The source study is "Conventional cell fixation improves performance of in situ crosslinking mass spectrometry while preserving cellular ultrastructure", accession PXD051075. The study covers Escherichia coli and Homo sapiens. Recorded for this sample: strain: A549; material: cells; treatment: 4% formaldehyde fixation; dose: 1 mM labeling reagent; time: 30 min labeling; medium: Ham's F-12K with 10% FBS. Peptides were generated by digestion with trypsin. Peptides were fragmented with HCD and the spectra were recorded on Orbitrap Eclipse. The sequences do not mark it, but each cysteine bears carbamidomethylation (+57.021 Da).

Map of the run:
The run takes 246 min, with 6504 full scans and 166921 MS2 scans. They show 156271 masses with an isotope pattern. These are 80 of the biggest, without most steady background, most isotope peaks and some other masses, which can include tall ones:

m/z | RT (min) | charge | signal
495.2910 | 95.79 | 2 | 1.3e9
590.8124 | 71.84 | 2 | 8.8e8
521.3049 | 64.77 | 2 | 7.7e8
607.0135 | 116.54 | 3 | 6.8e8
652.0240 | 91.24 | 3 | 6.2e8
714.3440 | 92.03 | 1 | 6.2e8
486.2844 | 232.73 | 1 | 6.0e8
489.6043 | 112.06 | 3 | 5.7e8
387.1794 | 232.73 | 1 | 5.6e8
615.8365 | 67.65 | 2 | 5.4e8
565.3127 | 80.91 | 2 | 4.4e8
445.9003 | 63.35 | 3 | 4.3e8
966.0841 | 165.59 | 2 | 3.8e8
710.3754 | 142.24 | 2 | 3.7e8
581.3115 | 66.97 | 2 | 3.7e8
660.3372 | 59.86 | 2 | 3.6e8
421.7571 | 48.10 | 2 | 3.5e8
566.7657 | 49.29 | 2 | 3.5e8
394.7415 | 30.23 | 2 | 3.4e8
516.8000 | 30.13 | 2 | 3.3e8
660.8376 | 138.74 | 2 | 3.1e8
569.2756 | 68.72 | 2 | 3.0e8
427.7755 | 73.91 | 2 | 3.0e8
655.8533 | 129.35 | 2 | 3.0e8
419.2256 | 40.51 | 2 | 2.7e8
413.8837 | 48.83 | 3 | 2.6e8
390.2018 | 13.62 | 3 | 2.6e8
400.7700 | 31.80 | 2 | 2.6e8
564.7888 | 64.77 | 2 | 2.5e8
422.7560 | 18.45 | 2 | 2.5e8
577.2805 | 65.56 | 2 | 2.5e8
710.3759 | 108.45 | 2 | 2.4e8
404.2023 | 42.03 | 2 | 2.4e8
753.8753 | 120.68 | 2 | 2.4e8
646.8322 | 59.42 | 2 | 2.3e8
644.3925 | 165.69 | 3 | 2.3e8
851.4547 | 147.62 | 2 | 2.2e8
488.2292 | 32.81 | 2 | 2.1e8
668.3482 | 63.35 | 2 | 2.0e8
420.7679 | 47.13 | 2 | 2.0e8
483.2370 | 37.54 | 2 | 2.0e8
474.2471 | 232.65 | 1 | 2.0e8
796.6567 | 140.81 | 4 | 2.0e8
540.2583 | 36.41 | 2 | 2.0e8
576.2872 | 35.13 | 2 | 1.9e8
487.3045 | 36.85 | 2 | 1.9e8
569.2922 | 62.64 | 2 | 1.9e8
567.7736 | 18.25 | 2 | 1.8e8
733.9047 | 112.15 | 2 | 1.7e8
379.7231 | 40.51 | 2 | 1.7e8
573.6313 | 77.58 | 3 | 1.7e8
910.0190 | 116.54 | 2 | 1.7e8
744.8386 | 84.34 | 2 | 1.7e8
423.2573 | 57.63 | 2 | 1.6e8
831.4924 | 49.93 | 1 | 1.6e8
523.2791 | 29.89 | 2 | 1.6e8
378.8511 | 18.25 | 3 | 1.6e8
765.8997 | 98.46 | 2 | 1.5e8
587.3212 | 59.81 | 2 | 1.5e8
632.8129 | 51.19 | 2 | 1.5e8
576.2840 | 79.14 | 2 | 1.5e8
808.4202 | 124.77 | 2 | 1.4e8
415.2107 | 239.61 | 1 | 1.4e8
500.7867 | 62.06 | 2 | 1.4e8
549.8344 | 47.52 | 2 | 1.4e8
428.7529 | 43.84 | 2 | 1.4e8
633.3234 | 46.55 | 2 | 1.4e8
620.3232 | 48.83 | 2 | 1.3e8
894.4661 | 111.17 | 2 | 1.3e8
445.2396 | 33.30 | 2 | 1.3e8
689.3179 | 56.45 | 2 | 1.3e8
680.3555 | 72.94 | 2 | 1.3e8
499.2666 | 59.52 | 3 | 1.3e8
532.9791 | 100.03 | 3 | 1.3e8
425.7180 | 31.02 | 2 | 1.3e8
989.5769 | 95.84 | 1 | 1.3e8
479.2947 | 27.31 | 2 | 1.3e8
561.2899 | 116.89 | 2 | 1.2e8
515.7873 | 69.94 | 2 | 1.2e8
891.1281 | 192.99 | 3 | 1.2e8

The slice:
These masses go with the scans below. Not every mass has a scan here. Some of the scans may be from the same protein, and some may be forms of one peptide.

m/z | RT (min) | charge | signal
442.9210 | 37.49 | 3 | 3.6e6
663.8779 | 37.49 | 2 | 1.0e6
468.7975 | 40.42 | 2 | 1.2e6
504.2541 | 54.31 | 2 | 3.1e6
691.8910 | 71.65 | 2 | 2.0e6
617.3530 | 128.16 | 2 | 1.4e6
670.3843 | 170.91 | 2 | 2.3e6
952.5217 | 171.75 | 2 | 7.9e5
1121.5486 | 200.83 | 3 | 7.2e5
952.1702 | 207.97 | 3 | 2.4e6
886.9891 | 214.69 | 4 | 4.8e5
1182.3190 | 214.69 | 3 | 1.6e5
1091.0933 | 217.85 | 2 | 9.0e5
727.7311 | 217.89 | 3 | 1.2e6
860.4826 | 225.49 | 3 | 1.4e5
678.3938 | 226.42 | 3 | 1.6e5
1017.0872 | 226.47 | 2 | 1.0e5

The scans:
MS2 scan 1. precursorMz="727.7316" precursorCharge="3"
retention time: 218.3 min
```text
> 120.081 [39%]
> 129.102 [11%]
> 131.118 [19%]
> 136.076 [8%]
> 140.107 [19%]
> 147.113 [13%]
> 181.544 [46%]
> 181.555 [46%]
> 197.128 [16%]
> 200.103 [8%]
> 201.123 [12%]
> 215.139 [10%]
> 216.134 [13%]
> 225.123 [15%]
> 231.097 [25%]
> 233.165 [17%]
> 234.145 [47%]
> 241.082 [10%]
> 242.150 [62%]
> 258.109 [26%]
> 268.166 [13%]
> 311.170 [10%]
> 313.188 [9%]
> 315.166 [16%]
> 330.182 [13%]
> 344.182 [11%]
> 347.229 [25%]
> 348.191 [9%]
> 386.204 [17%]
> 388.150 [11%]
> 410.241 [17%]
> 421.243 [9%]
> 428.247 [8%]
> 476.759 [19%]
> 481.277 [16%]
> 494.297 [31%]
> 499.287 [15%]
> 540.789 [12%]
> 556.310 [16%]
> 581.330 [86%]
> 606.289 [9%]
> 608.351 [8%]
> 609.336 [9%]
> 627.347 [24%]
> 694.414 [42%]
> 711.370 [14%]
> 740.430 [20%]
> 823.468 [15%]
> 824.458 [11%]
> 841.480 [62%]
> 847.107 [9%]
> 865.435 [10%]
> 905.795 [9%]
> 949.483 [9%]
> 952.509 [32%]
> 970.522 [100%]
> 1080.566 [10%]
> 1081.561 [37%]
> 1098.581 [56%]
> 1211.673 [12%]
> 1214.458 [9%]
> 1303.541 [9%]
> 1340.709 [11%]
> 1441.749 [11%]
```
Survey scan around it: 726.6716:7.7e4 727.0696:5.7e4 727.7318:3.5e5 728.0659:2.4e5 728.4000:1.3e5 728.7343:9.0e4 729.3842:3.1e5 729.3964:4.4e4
Labelled peaks:
147.113,y1+ +K
234.145,y2+ +S
347.229,y3+ +I
494.297,y4+ +F
581.330,y5+ +S
694.414,y6+ +I
421.243,y7++ +F
1098.581,y9+ +QE
1441.749,y12+ +TEI
242.150,b2+ +LQ
428.247,b4+ +SV
556.310,b5+ +Q
627.347,b6+ +A
740.430,b7+ +L
841.480,b8+ +T
970.522,b9+ +E
1211.673,b11+ +IQ
1340.709,b12+ +E
129.102,y1-H2O+
216.134,y2-H2O+
476.759,y8-H2O++
1080.566,y9-H2O+
1081.561,y9-NH3+
540.789,y9-H2O++
225.123,b2-NH3+
311.170,b3-H2O+
410.241,b4-H2O+
609.336,b6-H2O+
823.468,b8-H2O+
824.458,b8-NH3+
952.509,b9-H2O+
197.128,int(LT-H2O)
200.103,int(QA)
201.123,int(IS)
215.139,int(LT)
231.097,int(TE)
258.109,int(QE)
313.188,int(QAL)
315.166,int(QSV)
330.182,int(FIS-H2O)
344.182,int(LTE)
348.191,int(FIS)
386.204,int(SVQA)
120.081,immonium F
Possible peptides:
1) LQSVQALTEIQEFISFISK: 0.99
Source protein: DNA-dependent protein kinase catalytic subunit (PRKDC, P78527)

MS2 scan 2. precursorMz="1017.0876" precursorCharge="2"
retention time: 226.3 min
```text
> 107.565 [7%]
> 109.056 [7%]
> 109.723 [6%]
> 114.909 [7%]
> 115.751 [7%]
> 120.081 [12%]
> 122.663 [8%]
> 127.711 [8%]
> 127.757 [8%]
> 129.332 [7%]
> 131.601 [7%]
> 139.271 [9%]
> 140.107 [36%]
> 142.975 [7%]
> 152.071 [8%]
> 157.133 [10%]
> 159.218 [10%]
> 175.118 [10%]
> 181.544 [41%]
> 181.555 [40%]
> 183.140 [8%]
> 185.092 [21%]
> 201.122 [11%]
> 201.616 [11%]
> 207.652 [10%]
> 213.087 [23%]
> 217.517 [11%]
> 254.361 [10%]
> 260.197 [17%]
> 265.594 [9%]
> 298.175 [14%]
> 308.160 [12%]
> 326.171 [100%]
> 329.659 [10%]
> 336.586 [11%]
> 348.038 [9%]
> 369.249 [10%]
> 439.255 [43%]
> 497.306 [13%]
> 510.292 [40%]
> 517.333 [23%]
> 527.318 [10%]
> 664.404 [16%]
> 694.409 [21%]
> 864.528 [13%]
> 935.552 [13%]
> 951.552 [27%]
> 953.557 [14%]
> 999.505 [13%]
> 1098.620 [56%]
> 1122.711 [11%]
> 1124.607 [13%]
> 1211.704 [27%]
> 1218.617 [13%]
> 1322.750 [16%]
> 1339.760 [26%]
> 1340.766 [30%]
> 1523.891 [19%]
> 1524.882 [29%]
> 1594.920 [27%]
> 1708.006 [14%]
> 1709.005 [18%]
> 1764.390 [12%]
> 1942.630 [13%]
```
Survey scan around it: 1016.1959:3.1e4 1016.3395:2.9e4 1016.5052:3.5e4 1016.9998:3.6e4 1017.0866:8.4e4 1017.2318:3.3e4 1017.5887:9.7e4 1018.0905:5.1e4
Labelled peaks:
260.197,y2+ +LK
517.333,y5+ +SGI
664.404,y6+ +F
951.552,y9+ +SSL
1098.620,y10+ +F
1211.704,y11+ +L
1339.760,y12+ +Q
1523.891,y13+ +K[+56.0262]
1594.920,y14+ +A
1708.006,y15+ +I
213.087,b2+ +DP
326.171,b3+ +I
439.255,b4+ +I
510.292,b5+ +A
694.409,b6+ +K[+56.0262]
935.552,b8+ +QL
308.160,b3-H2O+
185.092,a2+
298.175,a3+
201.122,int(SL)
369.249,int(IAK[+56.0262])
497.306,int(IAK[+56.0262]Q)
120.081,immonium F
1340.766,y12+ iso1
1524.882,y13+ iso1
1709.005,y15+ iso1
Possible peptides:
1) DPIIAK[+56.0262]QLFSSLFSGILK: 0.90
Source protein: DNA-dependent protein kinase catalytic subunit (PRKDC, P78527)

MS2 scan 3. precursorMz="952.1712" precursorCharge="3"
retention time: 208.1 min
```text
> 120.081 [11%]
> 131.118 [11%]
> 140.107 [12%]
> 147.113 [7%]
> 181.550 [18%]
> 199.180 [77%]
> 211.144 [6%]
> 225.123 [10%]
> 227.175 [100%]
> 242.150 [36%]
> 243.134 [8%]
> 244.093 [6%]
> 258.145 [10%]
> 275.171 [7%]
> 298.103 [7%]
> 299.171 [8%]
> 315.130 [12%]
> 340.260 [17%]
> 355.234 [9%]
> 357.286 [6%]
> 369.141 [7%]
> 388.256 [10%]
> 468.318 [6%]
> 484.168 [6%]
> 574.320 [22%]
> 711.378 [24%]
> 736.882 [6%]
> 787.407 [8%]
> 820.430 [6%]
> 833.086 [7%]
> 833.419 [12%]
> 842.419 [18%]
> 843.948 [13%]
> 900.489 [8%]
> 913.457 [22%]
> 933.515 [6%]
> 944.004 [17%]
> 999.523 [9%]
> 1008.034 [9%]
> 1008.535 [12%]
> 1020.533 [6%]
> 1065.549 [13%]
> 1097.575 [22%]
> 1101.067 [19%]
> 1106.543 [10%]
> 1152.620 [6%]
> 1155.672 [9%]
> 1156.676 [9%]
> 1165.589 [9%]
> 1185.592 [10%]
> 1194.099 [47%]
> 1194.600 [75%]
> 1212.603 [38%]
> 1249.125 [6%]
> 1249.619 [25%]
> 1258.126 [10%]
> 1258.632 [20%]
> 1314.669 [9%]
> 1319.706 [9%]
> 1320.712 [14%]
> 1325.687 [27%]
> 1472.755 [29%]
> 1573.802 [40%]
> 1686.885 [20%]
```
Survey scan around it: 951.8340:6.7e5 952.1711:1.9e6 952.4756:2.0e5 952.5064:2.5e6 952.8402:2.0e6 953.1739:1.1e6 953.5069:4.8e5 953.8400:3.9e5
Labelled peaks:
147.113,y1+ +K
275.171,y2+ +Q
388.256,y3+ +L
574.320,y5+ +GE
711.378,y6+ +H
842.419,y7+ +M
913.457,y8+ +A
1097.575,y9+ +K[+56.0262]
1212.603,y10+ +D
1325.687,y11+ +I
1472.755,y12+ +F
736.882,y12++
1573.802,y13+ +T
787.407,y13++
1686.885,y14+ +L
843.948,y14++
900.489,y15++ +L
944.004,y16++ +S
1008.034,y17++ +Q
1065.549,y18++ +D
1101.067,y19++ +A
1165.589,y20++ +E
1194.099,y21++ +G
1258.126,y22++ +Q
1314.669,y23++ +L
227.175,b2+ +LL
340.260,b3+ +L
468.318,b4+ +Q
258.145,y2-NH3+
1194.600,y10-H2O+
999.523,y17-NH3++
1185.592,y21-NH3++
1249.125,y22-H2O++
1249.619,y22-NH3++
199.180,a2+
225.123,int(EL-H2O)
242.150,int(LQ)
243.134,int(EL)
244.093,int(DQ)
299.171,int(LQG)
315.130,int(QGE)
355.234,int(LLQ)
120.081,immonium F
1008.535,y17++ iso1
1258.632,y22++ iso1
Possible peptides:
1) LLLQGEADQSLLTFIDK[+56.0262]AMHGELQK: 0.90
Source protein: DNA-dependent protein kinase catalytic subunit (PRKDC, P78527)

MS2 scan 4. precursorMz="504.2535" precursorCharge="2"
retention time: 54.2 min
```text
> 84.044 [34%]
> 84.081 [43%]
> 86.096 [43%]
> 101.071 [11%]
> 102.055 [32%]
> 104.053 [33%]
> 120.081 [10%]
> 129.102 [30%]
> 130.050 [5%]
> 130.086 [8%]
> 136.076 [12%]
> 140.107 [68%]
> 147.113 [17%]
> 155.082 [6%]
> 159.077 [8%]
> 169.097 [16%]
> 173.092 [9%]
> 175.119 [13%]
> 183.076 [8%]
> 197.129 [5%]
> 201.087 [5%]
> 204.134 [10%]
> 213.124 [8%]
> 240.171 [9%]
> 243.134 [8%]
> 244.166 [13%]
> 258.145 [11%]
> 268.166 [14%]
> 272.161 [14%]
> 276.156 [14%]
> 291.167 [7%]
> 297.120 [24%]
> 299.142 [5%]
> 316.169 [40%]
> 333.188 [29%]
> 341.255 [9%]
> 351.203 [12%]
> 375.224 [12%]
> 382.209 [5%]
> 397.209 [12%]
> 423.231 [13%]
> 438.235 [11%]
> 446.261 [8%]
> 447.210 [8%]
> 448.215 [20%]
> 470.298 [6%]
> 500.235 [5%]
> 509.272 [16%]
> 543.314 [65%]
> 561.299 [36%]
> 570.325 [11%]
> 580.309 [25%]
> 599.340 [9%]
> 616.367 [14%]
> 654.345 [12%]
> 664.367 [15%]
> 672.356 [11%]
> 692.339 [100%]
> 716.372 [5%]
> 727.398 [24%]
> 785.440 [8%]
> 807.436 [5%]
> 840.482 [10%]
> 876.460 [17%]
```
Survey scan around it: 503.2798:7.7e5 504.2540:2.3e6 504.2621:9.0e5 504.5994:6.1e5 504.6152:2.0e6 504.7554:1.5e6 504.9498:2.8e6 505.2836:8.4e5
Labelled peaks:
175.119,y1+ +R
333.188,y3+ +SA
448.215,y4+ +D
561.299,y5+ +I
692.339,y6+ +M
876.460,y7+ +K[+56.0262]
316.169,b2+ +MK[+56.0262]
447.210,b3+ +M
299.142,b2-NH3+
86.096,immonium L/I
104.053,immonium M
Possible peptides:
1) MK[+56.0262]MIDSAR: 0.90
Source protein: DNA-dependent protein kinase catalytic subunit (PRKDC, P78527)

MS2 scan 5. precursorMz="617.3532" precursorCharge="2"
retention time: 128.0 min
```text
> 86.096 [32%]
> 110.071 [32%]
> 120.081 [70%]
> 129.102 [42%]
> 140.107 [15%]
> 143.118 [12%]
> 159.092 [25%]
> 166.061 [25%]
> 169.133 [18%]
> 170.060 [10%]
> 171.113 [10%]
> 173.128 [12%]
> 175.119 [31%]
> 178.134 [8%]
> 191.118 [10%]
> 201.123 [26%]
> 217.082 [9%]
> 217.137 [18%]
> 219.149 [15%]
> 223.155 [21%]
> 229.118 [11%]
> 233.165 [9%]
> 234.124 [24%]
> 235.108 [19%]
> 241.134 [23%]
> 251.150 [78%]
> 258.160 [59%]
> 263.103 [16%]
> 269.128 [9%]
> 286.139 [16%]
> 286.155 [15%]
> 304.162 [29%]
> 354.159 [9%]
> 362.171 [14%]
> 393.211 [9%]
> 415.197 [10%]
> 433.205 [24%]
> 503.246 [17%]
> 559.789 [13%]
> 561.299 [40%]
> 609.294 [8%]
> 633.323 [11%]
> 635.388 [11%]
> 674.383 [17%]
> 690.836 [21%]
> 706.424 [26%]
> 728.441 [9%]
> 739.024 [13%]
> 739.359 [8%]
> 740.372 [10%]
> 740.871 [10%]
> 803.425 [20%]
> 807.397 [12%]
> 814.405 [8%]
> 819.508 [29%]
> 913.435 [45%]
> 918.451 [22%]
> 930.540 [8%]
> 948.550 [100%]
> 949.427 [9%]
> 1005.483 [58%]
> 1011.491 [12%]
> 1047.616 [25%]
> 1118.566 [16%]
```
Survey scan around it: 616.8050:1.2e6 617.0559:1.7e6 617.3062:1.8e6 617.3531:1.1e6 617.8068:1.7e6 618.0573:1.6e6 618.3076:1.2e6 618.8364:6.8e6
Labelled peaks:
175.119,y1+ +R
635.388,y4+ +K[+56.0262]LY
706.424,y5+ +A
819.508,y6+ +L
948.550,y7+ +E
1047.616,y8+ +V
286.155,b2+ +WV
415.197,b3+ +E
930.540,y7-H2O+
258.160,a2+
86.096,immonium L/I
159.092,immonium W
Possible peptides:
1) WVELAK[+56.0262]LYR: 0.85
2) another sequence or form: 0.15
Source protein: DNA-dependent protein kinase catalytic subunit (PRKDC, P78527)

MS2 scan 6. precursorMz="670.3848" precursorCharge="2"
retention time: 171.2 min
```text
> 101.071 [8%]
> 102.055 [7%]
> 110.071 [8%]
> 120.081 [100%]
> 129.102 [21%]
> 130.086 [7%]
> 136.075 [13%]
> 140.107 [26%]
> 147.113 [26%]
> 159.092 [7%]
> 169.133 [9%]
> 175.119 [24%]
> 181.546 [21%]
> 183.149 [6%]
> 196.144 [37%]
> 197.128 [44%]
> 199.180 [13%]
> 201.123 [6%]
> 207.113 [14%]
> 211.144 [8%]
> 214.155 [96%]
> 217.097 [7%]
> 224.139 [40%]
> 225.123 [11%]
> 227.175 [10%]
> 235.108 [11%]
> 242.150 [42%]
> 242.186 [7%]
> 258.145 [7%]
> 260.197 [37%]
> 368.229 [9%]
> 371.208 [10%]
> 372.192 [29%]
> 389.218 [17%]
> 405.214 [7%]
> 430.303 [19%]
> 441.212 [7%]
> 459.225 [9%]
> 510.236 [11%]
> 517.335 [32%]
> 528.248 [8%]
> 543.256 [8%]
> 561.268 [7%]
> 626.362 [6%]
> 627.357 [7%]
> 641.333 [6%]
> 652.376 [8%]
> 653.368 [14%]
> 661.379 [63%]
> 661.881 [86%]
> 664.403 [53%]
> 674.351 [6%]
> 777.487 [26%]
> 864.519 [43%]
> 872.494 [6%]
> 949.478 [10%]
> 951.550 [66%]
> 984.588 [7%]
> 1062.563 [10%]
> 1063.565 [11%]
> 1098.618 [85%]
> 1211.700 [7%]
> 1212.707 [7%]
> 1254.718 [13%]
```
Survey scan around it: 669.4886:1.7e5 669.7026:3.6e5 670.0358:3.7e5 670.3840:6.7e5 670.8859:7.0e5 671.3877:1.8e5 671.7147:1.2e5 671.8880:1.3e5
Against scan 2, this peptide measures about 693.41 Da lighter. Recurring here: that scan's y2+, y5+, y6+, y9+, y10+ and y11+. Shifted by that mass: scan 2's b8+ to 242.150 (b2+ here).
Labelled peaks:
147.113,y1+ +K
260.197,y2+ +L
430.303,y4+ +GI
517.335,y5+ +S
664.403,y6+ +F
777.487,y7+ +L
864.519,y8+ +S
951.550,y9+ +S
1098.618,y10+ +F
1211.700,y11+ +L
242.150,b2+ +QL
389.218,b3+ +F
129.102,y1-H2O+
130.086,y1-NH3+
242.186,y2-H2O+
224.139,b2-H2O+
225.123,b2-NH3+
371.208,b3-H2O+
372.192,b3-NH3+
459.225,b4-NH3+
949.478,b9-H2O+
1062.563,b10-H2O+
101.071,a1+
214.155,a2+
661.379,parent-H2O++
199.180,int(IL-CO)
201.123,int(SL)
207.113,int(FS-CO)
217.097,int(FS-H2O)
227.175,int(IL)
235.108,int(FS)
258.145,int(SGI)
405.214,int(LFSG)
120.081,immonium F
661.881,parent-H2O++ iso1
1063.565,b10-H2O+ iso1
1212.707,y11+ iso1
Possible peptides:
1) QLFSSLFSGILK: 0.99
Source protein: DNA-dependent protein kinase catalytic subunit (PRKDC, P78527)

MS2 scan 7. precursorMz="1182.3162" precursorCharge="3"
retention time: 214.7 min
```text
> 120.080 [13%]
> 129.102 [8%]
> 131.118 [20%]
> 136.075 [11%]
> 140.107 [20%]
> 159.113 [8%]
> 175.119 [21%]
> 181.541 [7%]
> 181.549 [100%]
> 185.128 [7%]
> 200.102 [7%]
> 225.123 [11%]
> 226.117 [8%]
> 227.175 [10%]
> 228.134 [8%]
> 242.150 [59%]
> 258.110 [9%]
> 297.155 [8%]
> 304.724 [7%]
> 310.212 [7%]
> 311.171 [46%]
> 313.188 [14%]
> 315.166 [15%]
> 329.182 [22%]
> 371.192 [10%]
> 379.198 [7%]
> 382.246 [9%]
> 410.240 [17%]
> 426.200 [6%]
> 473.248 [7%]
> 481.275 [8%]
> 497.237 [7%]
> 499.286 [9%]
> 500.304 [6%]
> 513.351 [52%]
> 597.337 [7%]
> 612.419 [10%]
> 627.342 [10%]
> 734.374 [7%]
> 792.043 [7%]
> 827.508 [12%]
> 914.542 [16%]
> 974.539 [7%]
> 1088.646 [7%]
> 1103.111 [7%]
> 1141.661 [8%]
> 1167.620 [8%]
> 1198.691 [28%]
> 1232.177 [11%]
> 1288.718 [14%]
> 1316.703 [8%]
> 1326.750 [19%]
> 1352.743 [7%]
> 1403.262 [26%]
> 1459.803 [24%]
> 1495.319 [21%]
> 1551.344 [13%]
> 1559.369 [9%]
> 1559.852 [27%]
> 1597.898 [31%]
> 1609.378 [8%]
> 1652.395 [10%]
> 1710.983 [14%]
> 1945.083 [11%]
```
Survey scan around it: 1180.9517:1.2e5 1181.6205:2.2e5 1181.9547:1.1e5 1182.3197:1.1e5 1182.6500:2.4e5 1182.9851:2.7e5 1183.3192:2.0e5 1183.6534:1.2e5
Relative to scan 1, the neutral mass is about 1363.75 Da heavier. Shared peaks include scan 1's b2+ and b6+. Shifted by that mass, divided by the ion's charge: scan 1's y2+ to 1597.898 (y14+ here), y3+ to 1710.983 (y15+ here), y5+ to 1945.083 (y17+ here), y7++ to 1103.111 (y19++ here).
Labelled peaks:
175.119,y1+ +R
513.351,y4+ +PLK
612.419,y5+ +V
827.508,y7+ +SQ
914.542,y8+ +S
1141.661,y10+ +NL
1198.691,y11+ +G
1326.750,y12+ +Q
1597.898,y14+ +SK[+56.0262]
1710.983,y15+ +I
1945.083,y17+ +SF
1103.111,y19++ +FI
1352.743,y23++
1459.803,y25++ +LT
1495.319,y26++ +A
1652.395,y29++ +SVQ
242.150,b2+ +LQ
329.182,b3+ +S
627.342,b6+ +VQA
225.123,b2-NH3+
311.171,b3-H2O+
410.240,b4-H2O+
185.128,int(AL)
200.102,int(QA)
228.134,int(VQ)
258.110,int(QE)
297.155,int(QSV-H2O)
310.212,int(VPL)
313.188,int(K[+56.0262]Q)
315.166,int(QSV)
371.192,int(EIQ)
120.080,immonium F
Possible peptides:
1) LQSVQALTEIQEFISFISK[+56.0262]QGNLSSQVPLKR: 0.85
2) another sequence or form: 0.15
Source protein: DNA-dependent protein kinase catalytic subunit (PRKDC, P78527)

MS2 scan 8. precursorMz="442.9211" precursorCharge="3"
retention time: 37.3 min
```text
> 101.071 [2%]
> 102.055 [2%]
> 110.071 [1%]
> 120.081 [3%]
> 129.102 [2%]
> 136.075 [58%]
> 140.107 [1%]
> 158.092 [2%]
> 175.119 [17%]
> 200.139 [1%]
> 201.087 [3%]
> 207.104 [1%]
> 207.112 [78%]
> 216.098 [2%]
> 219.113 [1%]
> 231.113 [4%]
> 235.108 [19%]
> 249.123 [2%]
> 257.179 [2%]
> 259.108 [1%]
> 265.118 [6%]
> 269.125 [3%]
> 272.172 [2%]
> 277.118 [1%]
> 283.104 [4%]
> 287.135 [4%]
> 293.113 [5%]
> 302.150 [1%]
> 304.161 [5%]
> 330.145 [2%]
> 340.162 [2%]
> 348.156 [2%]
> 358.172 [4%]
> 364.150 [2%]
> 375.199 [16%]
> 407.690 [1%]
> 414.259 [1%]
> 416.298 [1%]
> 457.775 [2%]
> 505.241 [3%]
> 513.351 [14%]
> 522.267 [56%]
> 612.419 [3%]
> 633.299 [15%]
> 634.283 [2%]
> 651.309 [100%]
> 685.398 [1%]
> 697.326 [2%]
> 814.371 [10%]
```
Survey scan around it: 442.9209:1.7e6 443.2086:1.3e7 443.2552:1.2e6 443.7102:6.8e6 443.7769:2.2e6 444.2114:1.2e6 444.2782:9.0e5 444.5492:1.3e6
Compared with scan 7, this peptide measures about 2218.19 Da lighter. Shared peaks include that scan's y1+, y4+ and y5+.
Labelled peaks:
175.119,y1+ +R
416.298,y3+ +LK
513.351,y4+ +P
257.179,y4++
612.419,y5+ +V
414.259,y7++ +SQ
457.775,y8++ +S
200.139,y3-NH3++
283.104,b3-NH3+
697.326,b7-H2O+
101.071,a1+
158.092,a2+
Possible peptides:
1) QGNLSSQVPLKR: 0.90
Source protein: DNA-dependent protein kinase catalytic subunit (PRKDC, P78527)

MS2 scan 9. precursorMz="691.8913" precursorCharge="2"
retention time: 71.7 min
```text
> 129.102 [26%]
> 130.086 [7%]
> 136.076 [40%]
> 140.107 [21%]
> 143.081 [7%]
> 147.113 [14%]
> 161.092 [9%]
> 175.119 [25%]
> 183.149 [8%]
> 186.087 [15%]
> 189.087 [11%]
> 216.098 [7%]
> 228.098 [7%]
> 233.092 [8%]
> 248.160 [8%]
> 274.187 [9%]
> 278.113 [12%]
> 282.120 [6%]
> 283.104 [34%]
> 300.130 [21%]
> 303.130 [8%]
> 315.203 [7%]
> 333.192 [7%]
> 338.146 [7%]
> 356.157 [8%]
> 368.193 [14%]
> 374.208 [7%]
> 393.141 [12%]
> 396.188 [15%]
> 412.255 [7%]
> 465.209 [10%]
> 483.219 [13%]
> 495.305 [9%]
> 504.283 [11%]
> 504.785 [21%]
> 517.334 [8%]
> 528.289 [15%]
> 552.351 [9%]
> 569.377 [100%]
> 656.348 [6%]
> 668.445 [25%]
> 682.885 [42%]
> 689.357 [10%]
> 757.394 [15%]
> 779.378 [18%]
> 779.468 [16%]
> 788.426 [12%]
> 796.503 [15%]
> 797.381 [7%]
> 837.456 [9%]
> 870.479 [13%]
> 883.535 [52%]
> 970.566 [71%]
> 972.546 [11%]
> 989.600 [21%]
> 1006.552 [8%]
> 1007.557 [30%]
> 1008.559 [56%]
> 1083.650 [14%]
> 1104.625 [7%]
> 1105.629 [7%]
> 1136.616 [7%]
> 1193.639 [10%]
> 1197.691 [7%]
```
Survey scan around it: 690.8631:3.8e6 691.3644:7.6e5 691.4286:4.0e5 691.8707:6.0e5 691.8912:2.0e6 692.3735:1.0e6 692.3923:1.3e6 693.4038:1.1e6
Against scan 8, the neutral mass is about 56.03 Da heavier. Shared peaks include that scan's y1+. Moved by the same mass: scan 8's y4+ to 569.377, y5+ to 668.445.
Labelled peaks:
175.119,y1+ +R
569.377,y4+ +PLK[+56.0262]
668.445,y5+ +V
796.503,y6+ +Q
883.535,y7+ +S
970.566,y8+ +S
1083.650,y9+ +L
1197.691,y10+ +N
186.087,b2+ +QG
300.130,b3+ +N
552.351,y4-NH3+
282.120,b3-H2O+
283.104,b3-NH3+
396.188,b4-NH3+
483.219,b5-NH3+
797.381,b8-NH3+
682.885,parent-H2O++
216.098,int(SQ)
303.130,int(SSQ)
Possible peptides:
1) QGNLSSQVPLK[+56.0262]R: 0.90
Source protein: DNA-dependent protein kinase catalytic subunit (PRKDC, P78527)

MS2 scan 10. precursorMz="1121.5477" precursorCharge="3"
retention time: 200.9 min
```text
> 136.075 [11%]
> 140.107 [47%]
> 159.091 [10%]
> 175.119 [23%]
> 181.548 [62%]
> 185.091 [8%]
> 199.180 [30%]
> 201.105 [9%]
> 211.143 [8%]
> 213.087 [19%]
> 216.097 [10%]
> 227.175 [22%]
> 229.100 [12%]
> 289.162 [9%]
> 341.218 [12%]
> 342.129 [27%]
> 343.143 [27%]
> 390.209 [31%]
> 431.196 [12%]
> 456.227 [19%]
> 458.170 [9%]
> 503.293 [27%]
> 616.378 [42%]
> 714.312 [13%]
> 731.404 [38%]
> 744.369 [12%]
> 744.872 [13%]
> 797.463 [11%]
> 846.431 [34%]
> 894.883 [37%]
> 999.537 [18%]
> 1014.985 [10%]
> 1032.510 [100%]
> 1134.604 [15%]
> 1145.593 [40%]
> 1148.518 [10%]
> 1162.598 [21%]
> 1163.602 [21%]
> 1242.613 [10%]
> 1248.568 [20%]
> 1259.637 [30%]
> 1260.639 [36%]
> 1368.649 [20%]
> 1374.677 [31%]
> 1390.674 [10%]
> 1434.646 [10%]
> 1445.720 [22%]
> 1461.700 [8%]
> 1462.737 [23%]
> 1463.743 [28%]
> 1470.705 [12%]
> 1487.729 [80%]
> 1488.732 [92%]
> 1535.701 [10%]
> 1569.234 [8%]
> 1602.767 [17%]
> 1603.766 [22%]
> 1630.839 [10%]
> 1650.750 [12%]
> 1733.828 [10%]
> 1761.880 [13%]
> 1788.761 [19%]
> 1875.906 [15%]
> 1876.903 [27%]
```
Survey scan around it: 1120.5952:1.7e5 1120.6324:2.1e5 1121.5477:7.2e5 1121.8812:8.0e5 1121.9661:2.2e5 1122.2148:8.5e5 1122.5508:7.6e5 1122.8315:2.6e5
Labelled peaks:
175.119,y1+ +R
289.162,y2+ +N
390.209,y3+ +T
503.293,y4+ +I
616.378,y5+ +I
731.404,y6+ +D
846.431,y7+ +D
1032.510,y8+ +W
1145.593,y9+ +I
1390.674,y11+ +MN
1487.729,y12+ +P
744.369,y12++
1602.767,y13+ +D
227.175,b2+ +LL
341.218,b3+ +N
999.537,b8+
1162.598,b9+ +Y
1374.677,b11+ +PD
1445.720,b12+ +A
1875.906,b15+ +K[+56.0262]MD
1470.705,y12-NH3+
199.180,a2+
1134.604,a9+
185.091,int(PD-CO)
201.105,int(PM-CO)
213.087,int(PD)
216.097,int(NT)
229.100,int(PM)
343.143,int(PMN)
431.196,int(K[+56.0262]MD)
456.227,int(PMNI)
458.170,int(DPMN)
714.312,int(PDAK[+56.0262]MD)
136.075,immonium Y
159.091,immonium W
744.872,y12++ iso1
1163.602,b9+ iso1
1488.732,y12+ iso1
1603.766,y13+ iso1
1876.903,b15+ iso1
Possible peptides:
1) LLNTWTNRYPDAK[+56.0262]MDPMNIWDDIITNR: 0.90
Source protein: DNA-dependent protein kinase catalytic subunit (PRKDC, P78527)

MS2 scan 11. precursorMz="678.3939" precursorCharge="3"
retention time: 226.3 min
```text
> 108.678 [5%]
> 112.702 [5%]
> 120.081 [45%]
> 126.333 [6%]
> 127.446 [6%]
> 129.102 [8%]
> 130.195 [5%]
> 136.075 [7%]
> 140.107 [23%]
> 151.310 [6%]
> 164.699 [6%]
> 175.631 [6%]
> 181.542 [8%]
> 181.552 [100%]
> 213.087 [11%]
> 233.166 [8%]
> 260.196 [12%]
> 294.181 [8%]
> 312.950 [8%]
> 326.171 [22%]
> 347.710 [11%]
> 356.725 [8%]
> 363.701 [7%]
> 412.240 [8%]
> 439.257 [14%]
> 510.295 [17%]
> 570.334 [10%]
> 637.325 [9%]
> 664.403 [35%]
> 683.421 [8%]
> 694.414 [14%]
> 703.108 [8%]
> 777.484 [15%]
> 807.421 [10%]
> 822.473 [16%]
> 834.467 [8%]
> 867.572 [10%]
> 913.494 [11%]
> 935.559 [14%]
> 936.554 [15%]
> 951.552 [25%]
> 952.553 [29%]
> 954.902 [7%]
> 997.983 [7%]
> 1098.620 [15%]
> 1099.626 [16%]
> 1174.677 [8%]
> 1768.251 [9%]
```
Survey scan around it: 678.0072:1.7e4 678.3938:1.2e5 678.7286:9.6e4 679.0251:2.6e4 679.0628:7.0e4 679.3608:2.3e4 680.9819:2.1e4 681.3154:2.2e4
The same neutral mass as scan 2, at another charge and at about the same time. Recurring here: that scan's b4+, b5+, b6+, b8+, y2+, y6+, y9+ and y10+.
Labelled peaks:
260.196,y2+ +LK
664.403,y6+
777.484,y7+ +L
951.552,y9+ +SS
1098.620,y10+ +F
213.087,b2+ +DP
326.171,b3+ +I
439.257,b4+ +I
510.295,b5+ +A
694.414,b6+ +K[+56.0262]
347.710,b6++
822.473,b7+ +Q
935.559,b8+ +L
129.102,y1-H2O+
120.081,immonium F
936.554,b8+ iso1
952.553,y9+ iso1
1099.626,y10+ iso1
Possible peptides:
1) DPIIAK[+56.0262]QLFSSLFSGILK: 0.90
Source protein: DNA-dependent protein kinase catalytic subunit (PRKDC, P78527)

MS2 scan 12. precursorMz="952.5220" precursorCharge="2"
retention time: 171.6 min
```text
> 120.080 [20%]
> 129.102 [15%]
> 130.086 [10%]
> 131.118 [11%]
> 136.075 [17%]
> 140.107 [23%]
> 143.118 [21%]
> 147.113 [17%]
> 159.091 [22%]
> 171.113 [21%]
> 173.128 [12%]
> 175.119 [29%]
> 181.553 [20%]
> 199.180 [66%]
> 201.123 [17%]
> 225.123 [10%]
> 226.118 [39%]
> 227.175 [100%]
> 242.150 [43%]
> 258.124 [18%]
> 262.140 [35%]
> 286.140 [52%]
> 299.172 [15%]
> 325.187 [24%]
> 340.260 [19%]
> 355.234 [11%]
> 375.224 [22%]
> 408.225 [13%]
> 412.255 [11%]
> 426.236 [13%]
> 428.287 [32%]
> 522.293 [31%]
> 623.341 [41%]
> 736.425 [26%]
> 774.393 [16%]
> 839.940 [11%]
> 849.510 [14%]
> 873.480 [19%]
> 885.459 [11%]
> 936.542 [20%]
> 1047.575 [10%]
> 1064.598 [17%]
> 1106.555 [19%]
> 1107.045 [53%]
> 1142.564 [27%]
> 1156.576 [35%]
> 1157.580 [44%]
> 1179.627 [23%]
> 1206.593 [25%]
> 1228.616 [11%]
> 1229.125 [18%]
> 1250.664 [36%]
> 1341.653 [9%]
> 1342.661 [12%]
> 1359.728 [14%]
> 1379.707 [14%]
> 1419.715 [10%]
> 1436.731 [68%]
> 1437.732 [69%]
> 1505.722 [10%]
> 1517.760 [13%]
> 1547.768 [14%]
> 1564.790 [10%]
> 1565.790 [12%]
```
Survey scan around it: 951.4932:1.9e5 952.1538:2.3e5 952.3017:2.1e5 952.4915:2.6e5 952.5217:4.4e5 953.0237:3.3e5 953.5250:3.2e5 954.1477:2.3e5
Relative to scan 3, the neutral mass is about 950.46 Da lighter. Recurring here: that scan's b2+, b3+ and y1+. Shifted by that mass: that scan's y10+ to 262.140 (y2+ here), y11+ to 375.224 (y3+ here), y12+ to 522.293 (y4+ here), y13+ to 623.341 (y5+ here), y14+ to 736.425 (y6+ here).
Labelled peaks:
147.113,y1+ +K
262.140,y2+ +D
375.224,y3+ +I
522.293,y4+ +F
623.341,y5+ +T
736.425,y6+ +L
849.510,y7+ +L
936.542,y8+ +S
1064.598,y9+ +Q
1179.627,y10+ +D
1250.664,y11+ +A
1379.707,y12+ +E
1436.731,y13+ +G
1564.790,y14+ +Q
227.175,b2+ +LL
340.260,b3+ +L
129.102,y1-H2O+
130.086,y1-NH3+
1047.575,y9-NH3+
1419.715,y13-NH3+
1547.768,y14-NH3+
199.180,a2+
173.128,int(SL-CO)
201.123,int(SL)
242.150,int(LQ)
299.172,int(LQG)
355.234,int(LLQ)
412.255,int(LLQG)
120.080,immonium F
1437.732,y13+ iso1
1565.790,y14+ iso1
Possible peptides:
1) LLLQGEADQSLLTFIDK: 0.99
Source protein: DNA-dependent protein kinase catalytic subunit (PRKDC, P78527)

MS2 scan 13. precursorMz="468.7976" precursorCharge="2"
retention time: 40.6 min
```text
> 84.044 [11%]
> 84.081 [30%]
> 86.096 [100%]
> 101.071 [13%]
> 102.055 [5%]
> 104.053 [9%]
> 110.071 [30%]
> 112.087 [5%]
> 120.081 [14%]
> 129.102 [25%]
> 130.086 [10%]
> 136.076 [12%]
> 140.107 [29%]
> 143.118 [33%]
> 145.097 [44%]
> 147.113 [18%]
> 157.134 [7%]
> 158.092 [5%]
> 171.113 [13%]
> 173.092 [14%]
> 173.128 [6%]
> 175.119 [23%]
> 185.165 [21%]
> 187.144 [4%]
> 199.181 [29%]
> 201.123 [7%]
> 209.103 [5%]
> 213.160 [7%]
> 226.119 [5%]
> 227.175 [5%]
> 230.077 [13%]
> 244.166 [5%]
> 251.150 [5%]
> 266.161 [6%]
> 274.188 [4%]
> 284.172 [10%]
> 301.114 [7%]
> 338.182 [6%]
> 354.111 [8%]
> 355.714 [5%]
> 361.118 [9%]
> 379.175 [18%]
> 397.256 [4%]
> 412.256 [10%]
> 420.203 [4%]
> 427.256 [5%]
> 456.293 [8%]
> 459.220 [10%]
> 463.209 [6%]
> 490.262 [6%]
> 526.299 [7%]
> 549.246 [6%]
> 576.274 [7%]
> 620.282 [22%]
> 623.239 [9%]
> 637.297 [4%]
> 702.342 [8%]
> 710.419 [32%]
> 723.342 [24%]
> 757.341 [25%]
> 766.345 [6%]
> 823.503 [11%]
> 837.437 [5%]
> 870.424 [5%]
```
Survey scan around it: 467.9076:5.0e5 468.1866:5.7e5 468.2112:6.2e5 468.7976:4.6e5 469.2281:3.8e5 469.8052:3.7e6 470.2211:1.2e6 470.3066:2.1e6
Labelled peaks:
147.113,y1+ +K
284.172,y2+ +H
397.256,y3+ +L
526.299,y4+ +E
710.419,y5+ +K[+56.0262]
355.714,y5++
823.503,y6+ +L
412.256,y6++
227.175,b2+ +LL
129.102,y1-H2O+
130.086,y1-NH3+
266.161,y2-H2O+
199.181,a2+
427.256,int(LK[+56.0262]E)
84.044,immonium E-H2O
84.081,immonium K-NH3
86.096,immonium L/I
102.055,immonium E
110.071,immonium H
Possible peptides:
1) LLK[+56.0262]ELHK: 0.90
Source protein: DNA-dependent protein kinase catalytic subunit (PRKDC, P78527)

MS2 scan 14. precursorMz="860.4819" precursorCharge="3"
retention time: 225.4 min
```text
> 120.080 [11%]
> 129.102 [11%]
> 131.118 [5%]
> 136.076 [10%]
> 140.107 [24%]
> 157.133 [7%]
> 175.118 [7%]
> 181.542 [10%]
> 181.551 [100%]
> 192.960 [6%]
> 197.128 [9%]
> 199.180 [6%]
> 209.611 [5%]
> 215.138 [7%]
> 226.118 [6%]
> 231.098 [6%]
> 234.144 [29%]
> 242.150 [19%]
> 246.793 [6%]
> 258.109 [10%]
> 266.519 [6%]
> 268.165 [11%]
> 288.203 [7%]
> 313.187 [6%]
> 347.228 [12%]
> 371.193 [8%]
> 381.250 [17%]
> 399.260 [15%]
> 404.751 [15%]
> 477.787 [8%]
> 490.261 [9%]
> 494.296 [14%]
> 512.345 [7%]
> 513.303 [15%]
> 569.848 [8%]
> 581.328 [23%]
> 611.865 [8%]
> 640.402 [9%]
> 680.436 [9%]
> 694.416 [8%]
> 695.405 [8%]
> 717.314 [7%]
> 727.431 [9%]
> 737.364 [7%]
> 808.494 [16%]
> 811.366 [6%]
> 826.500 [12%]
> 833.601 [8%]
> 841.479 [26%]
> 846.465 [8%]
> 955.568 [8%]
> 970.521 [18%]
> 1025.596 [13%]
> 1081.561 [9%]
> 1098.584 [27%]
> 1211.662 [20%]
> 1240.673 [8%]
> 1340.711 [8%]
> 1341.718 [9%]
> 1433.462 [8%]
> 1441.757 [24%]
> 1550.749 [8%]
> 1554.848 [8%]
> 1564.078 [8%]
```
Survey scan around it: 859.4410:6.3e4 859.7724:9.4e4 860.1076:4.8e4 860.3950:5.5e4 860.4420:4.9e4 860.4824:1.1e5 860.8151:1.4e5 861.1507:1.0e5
Relative to scan 1, this peptide measures about 398.25 Da heavier. Recurring here: that scan's y2+, y3+, y4+, y5+, y6+, y9+ and y12+. Shifted by that mass: scan 1's b2+ to 640.402 (b5+ here), b4+ to 826.500 (b7+ here), b6+ to 1025.596 (b9+ here).
Labelled peaks:
234.144,y2+ +SK
347.228,y3+ +I
494.296,y4+ +F
581.328,y5+ +S
694.416,y6+ +I
841.479,y7+ +F
970.521,y8+ +E
1098.584,y9+ +Q
1211.662,y10+ +I
1340.711,y11+ +E
1441.757,y12+ +T
1554.848,y13+ +L
215.138,b2+ +LT
399.260,b3+ +K[+56.0262]
512.345,b4+ +L
640.402,b5+ +Q
727.431,b6+ +S
826.500,b7+ +V
477.787,b8++ +Q
1025.596,b9+ +A
513.303,b9++
569.848,b10++ +L
129.102,y1-H2O+
1081.561,y9-NH3+
197.128,b2-H2O+
381.250,b3-H2O+
808.494,b7-H2O+
404.751,b7-H2O++
231.098,int(TE)
242.150,int(LQ)
258.109,int(QE)
313.187,int(QAL)
371.193,int(EIQ)
120.080,immonium F
1341.718,y11+ iso1
Possible peptides:
1) LTK[+56.0262]LQSVQALTEIQEFISFISK: 0.90
Source protein: DNA-dependent protein kinase catalytic subunit (PRKDC, P78527)

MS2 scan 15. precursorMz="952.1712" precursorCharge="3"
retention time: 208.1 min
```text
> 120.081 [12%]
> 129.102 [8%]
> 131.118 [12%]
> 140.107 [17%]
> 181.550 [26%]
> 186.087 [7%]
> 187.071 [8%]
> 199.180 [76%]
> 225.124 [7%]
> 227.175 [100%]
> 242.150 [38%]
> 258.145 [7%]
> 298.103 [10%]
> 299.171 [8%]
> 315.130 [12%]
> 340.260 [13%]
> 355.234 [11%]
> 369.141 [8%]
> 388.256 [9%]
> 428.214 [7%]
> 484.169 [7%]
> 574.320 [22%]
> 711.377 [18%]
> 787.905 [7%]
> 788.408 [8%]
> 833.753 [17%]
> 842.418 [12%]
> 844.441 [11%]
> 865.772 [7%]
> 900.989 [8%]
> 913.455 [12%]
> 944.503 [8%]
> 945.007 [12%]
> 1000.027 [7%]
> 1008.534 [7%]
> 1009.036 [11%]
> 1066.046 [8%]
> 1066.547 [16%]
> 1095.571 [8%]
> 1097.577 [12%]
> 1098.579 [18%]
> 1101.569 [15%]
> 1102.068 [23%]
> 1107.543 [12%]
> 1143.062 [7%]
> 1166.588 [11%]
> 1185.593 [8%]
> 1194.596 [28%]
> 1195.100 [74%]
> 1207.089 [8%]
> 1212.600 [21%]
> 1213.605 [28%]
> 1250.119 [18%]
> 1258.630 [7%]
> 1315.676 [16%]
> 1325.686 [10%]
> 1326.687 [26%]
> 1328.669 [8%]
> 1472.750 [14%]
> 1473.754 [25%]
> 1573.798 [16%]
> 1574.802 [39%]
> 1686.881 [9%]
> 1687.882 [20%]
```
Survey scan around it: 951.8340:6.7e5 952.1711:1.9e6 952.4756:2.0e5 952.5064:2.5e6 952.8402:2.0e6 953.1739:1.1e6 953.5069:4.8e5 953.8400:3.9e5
Same precursor as scan 3 and at about the same time. Shared peaks include that scan's y7+, y8+, y9+, y10+, y11+, y12+, y13+ and y14+.
Labelled peaks:
388.256,y3+ +LQK
574.320,y5+ +GE
711.377,y6+ +H
842.418,y7+ +M
913.455,y8+ +A
1097.577,y9+ +K[+56.0262]
1212.600,y10+ +D
1325.686,y11+ +I
1472.750,y12+ +F
1573.798,y13+ +T
1686.881,y14+ +L
227.175,b2+ +LL
340.260,b3+ +L
129.102,y1-H2O+
258.145,y2-NH3+
1194.596,y10-H2O+
1185.593,y21-NH3++
199.180,a2+
299.171,int(LQG)
315.130,int(QGE)
355.234,int(LLQ)
428.214,int(LQGE)
120.081,immonium F
1213.605,y10+ iso1
1473.754,y12+ iso1
Possible peptides:
1) LLLQGEADQSLLTFIDK[+56.0262]AMHGELQK: 0.90
Source protein: DNA-dependent protein kinase catalytic subunit (PRKDC, P78527)

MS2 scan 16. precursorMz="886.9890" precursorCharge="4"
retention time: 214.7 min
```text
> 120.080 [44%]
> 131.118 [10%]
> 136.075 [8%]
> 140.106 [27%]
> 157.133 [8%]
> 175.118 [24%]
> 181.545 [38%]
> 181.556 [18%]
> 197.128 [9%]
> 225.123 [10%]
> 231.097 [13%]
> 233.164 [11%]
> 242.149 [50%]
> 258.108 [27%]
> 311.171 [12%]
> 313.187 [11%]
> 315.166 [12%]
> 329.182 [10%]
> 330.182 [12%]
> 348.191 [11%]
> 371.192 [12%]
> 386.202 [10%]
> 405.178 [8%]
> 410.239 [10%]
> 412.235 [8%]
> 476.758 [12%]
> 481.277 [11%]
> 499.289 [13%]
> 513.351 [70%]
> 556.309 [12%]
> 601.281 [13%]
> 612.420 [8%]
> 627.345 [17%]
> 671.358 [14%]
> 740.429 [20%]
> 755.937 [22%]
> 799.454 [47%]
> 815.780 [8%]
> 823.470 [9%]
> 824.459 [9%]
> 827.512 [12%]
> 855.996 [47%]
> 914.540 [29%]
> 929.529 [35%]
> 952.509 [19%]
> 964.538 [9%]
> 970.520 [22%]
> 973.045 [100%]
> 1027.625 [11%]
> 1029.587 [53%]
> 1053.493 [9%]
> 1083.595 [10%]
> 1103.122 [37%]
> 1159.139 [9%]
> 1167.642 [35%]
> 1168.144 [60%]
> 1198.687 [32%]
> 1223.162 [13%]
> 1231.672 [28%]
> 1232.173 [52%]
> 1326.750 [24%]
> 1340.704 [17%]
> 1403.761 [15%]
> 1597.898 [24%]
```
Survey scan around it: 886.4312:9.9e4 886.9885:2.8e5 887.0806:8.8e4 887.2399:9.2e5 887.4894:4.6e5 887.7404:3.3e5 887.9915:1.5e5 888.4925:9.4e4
Same neutral mass as scan 7, at another charge and at about the same time. Shared peaks include that scan's y4+, y5+, y7+, y8+, y11+, y12+, y14+ and y19++.
Labelled peaks:
175.118,y1+ +R
513.351,y4+ +PLK
612.420,y5+ +V
827.512,y7+ +SQ
914.540,y8+ +S
1027.625,y9+ +L
1198.687,y11+ +GN
1326.750,y12+ +Q
755.937,y13++ +K[+56.0262]
1597.898,y14+ +S
799.454,y14++
855.996,y15++ +I
929.529,y16++ +F
973.045,y17++ +S
1029.587,y18++ +I
1103.122,y19++ +F
1167.642,y20++ +E
1231.672,y21++ +Q
242.149,b2+ +LQ
329.182,b3+ +S
556.309,b5+ +VQ
627.345,b6+ +A
740.429,b7+ +L
970.520,b9+ +TE
1083.595,b10+ +I
1340.704,b12+ +QE
964.538,y17-NH3++
1159.139,y20-NH3++
1223.162,y21-NH3++
225.123,b2-NH3+
311.171,b3-H2O+
410.239,b4-H2O+
823.470,b8-H2O+
952.509,b9-H2O+
197.128,int(VP)
231.097,int(TE)
258.108,int(QE)
313.187,int(K[+56.0262]Q)
315.166,int(QSV)
330.182,int(FIS-H2O)
348.191,int(FIS)
371.192,int(EIQ)
386.202,int(SVQA)
405.178,int(QEF)
120.080,immonium F
1168.144,y20++ iso1
1232.173,y21++ iso1
Possible peptides:
1) LQSVQALTEIQEFISFISK[+56.0262]QGNLSSQVPLKR: 0.90
Source protein: DNA-dependent protein kinase catalytic subunit (PRKDC, P78527)

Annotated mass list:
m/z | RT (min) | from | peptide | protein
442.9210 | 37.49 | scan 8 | QGNLSSQVPLKR | PRKDC
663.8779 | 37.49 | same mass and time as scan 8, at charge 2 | QGNLSSQVPLKR | PRKDC
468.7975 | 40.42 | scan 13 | LLK[+56.0262]ELHK | PRKDC
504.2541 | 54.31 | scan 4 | MK[+56.0262]MIDSAR | PRKDC
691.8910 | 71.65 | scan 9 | QGNLSSQVPLK[+56.0262]R | PRKDC
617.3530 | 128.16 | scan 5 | WVELAK[+56.0262]LYR | PRKDC
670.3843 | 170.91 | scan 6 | QLFSSLFSGILK | PRKDC
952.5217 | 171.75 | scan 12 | LLLQGEADQSLLTFIDK | PRKDC
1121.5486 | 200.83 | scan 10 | LLNTWTNRYPDAK[+56.0262]MDPMNIWDDIITNR | PRKDC
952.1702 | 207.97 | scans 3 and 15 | LLLQGEADQSLLTFIDK[+56.0262]AMHGELQK | PRKDC
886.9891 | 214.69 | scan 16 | LQSVQALTEIQEFISFISK[+56.0262]QGNLSSQVPLKR | PRKDC
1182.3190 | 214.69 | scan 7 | LQSVQALTEIQEFISFISK[+56.0262]QGNLSSQVPLKR | PRKDC
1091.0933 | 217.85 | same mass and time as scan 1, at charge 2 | LQSVQALTEIQEFISFISK | PRKDC
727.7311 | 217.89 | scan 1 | LQSVQALTEIQEFISFISK | PRKDC
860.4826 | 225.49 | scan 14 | LTK[+56.0262]LQSVQALTEIQEFISFISK | PRKDC
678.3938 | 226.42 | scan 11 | DPIIAK[+56.0262]QLFSSLFSGILK | PRKDC
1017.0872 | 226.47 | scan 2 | DPIIAK[+56.0262]QLFSSLFSGILK | PRKDC

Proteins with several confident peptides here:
- Scans 1, 2, 3, 4, 5, 6, 7, 8, 9, 10, 11, 12, 13, 14, 15 and 16: 12 peptides of DNA-dependent protein kinase catalytic subunit (PRKDC, P78527). These scans cover residues 2801-2818, 2923-2931, 3051-3075, 3126-3186, 3240-3247 and 3258-3264 of its 4128 residues.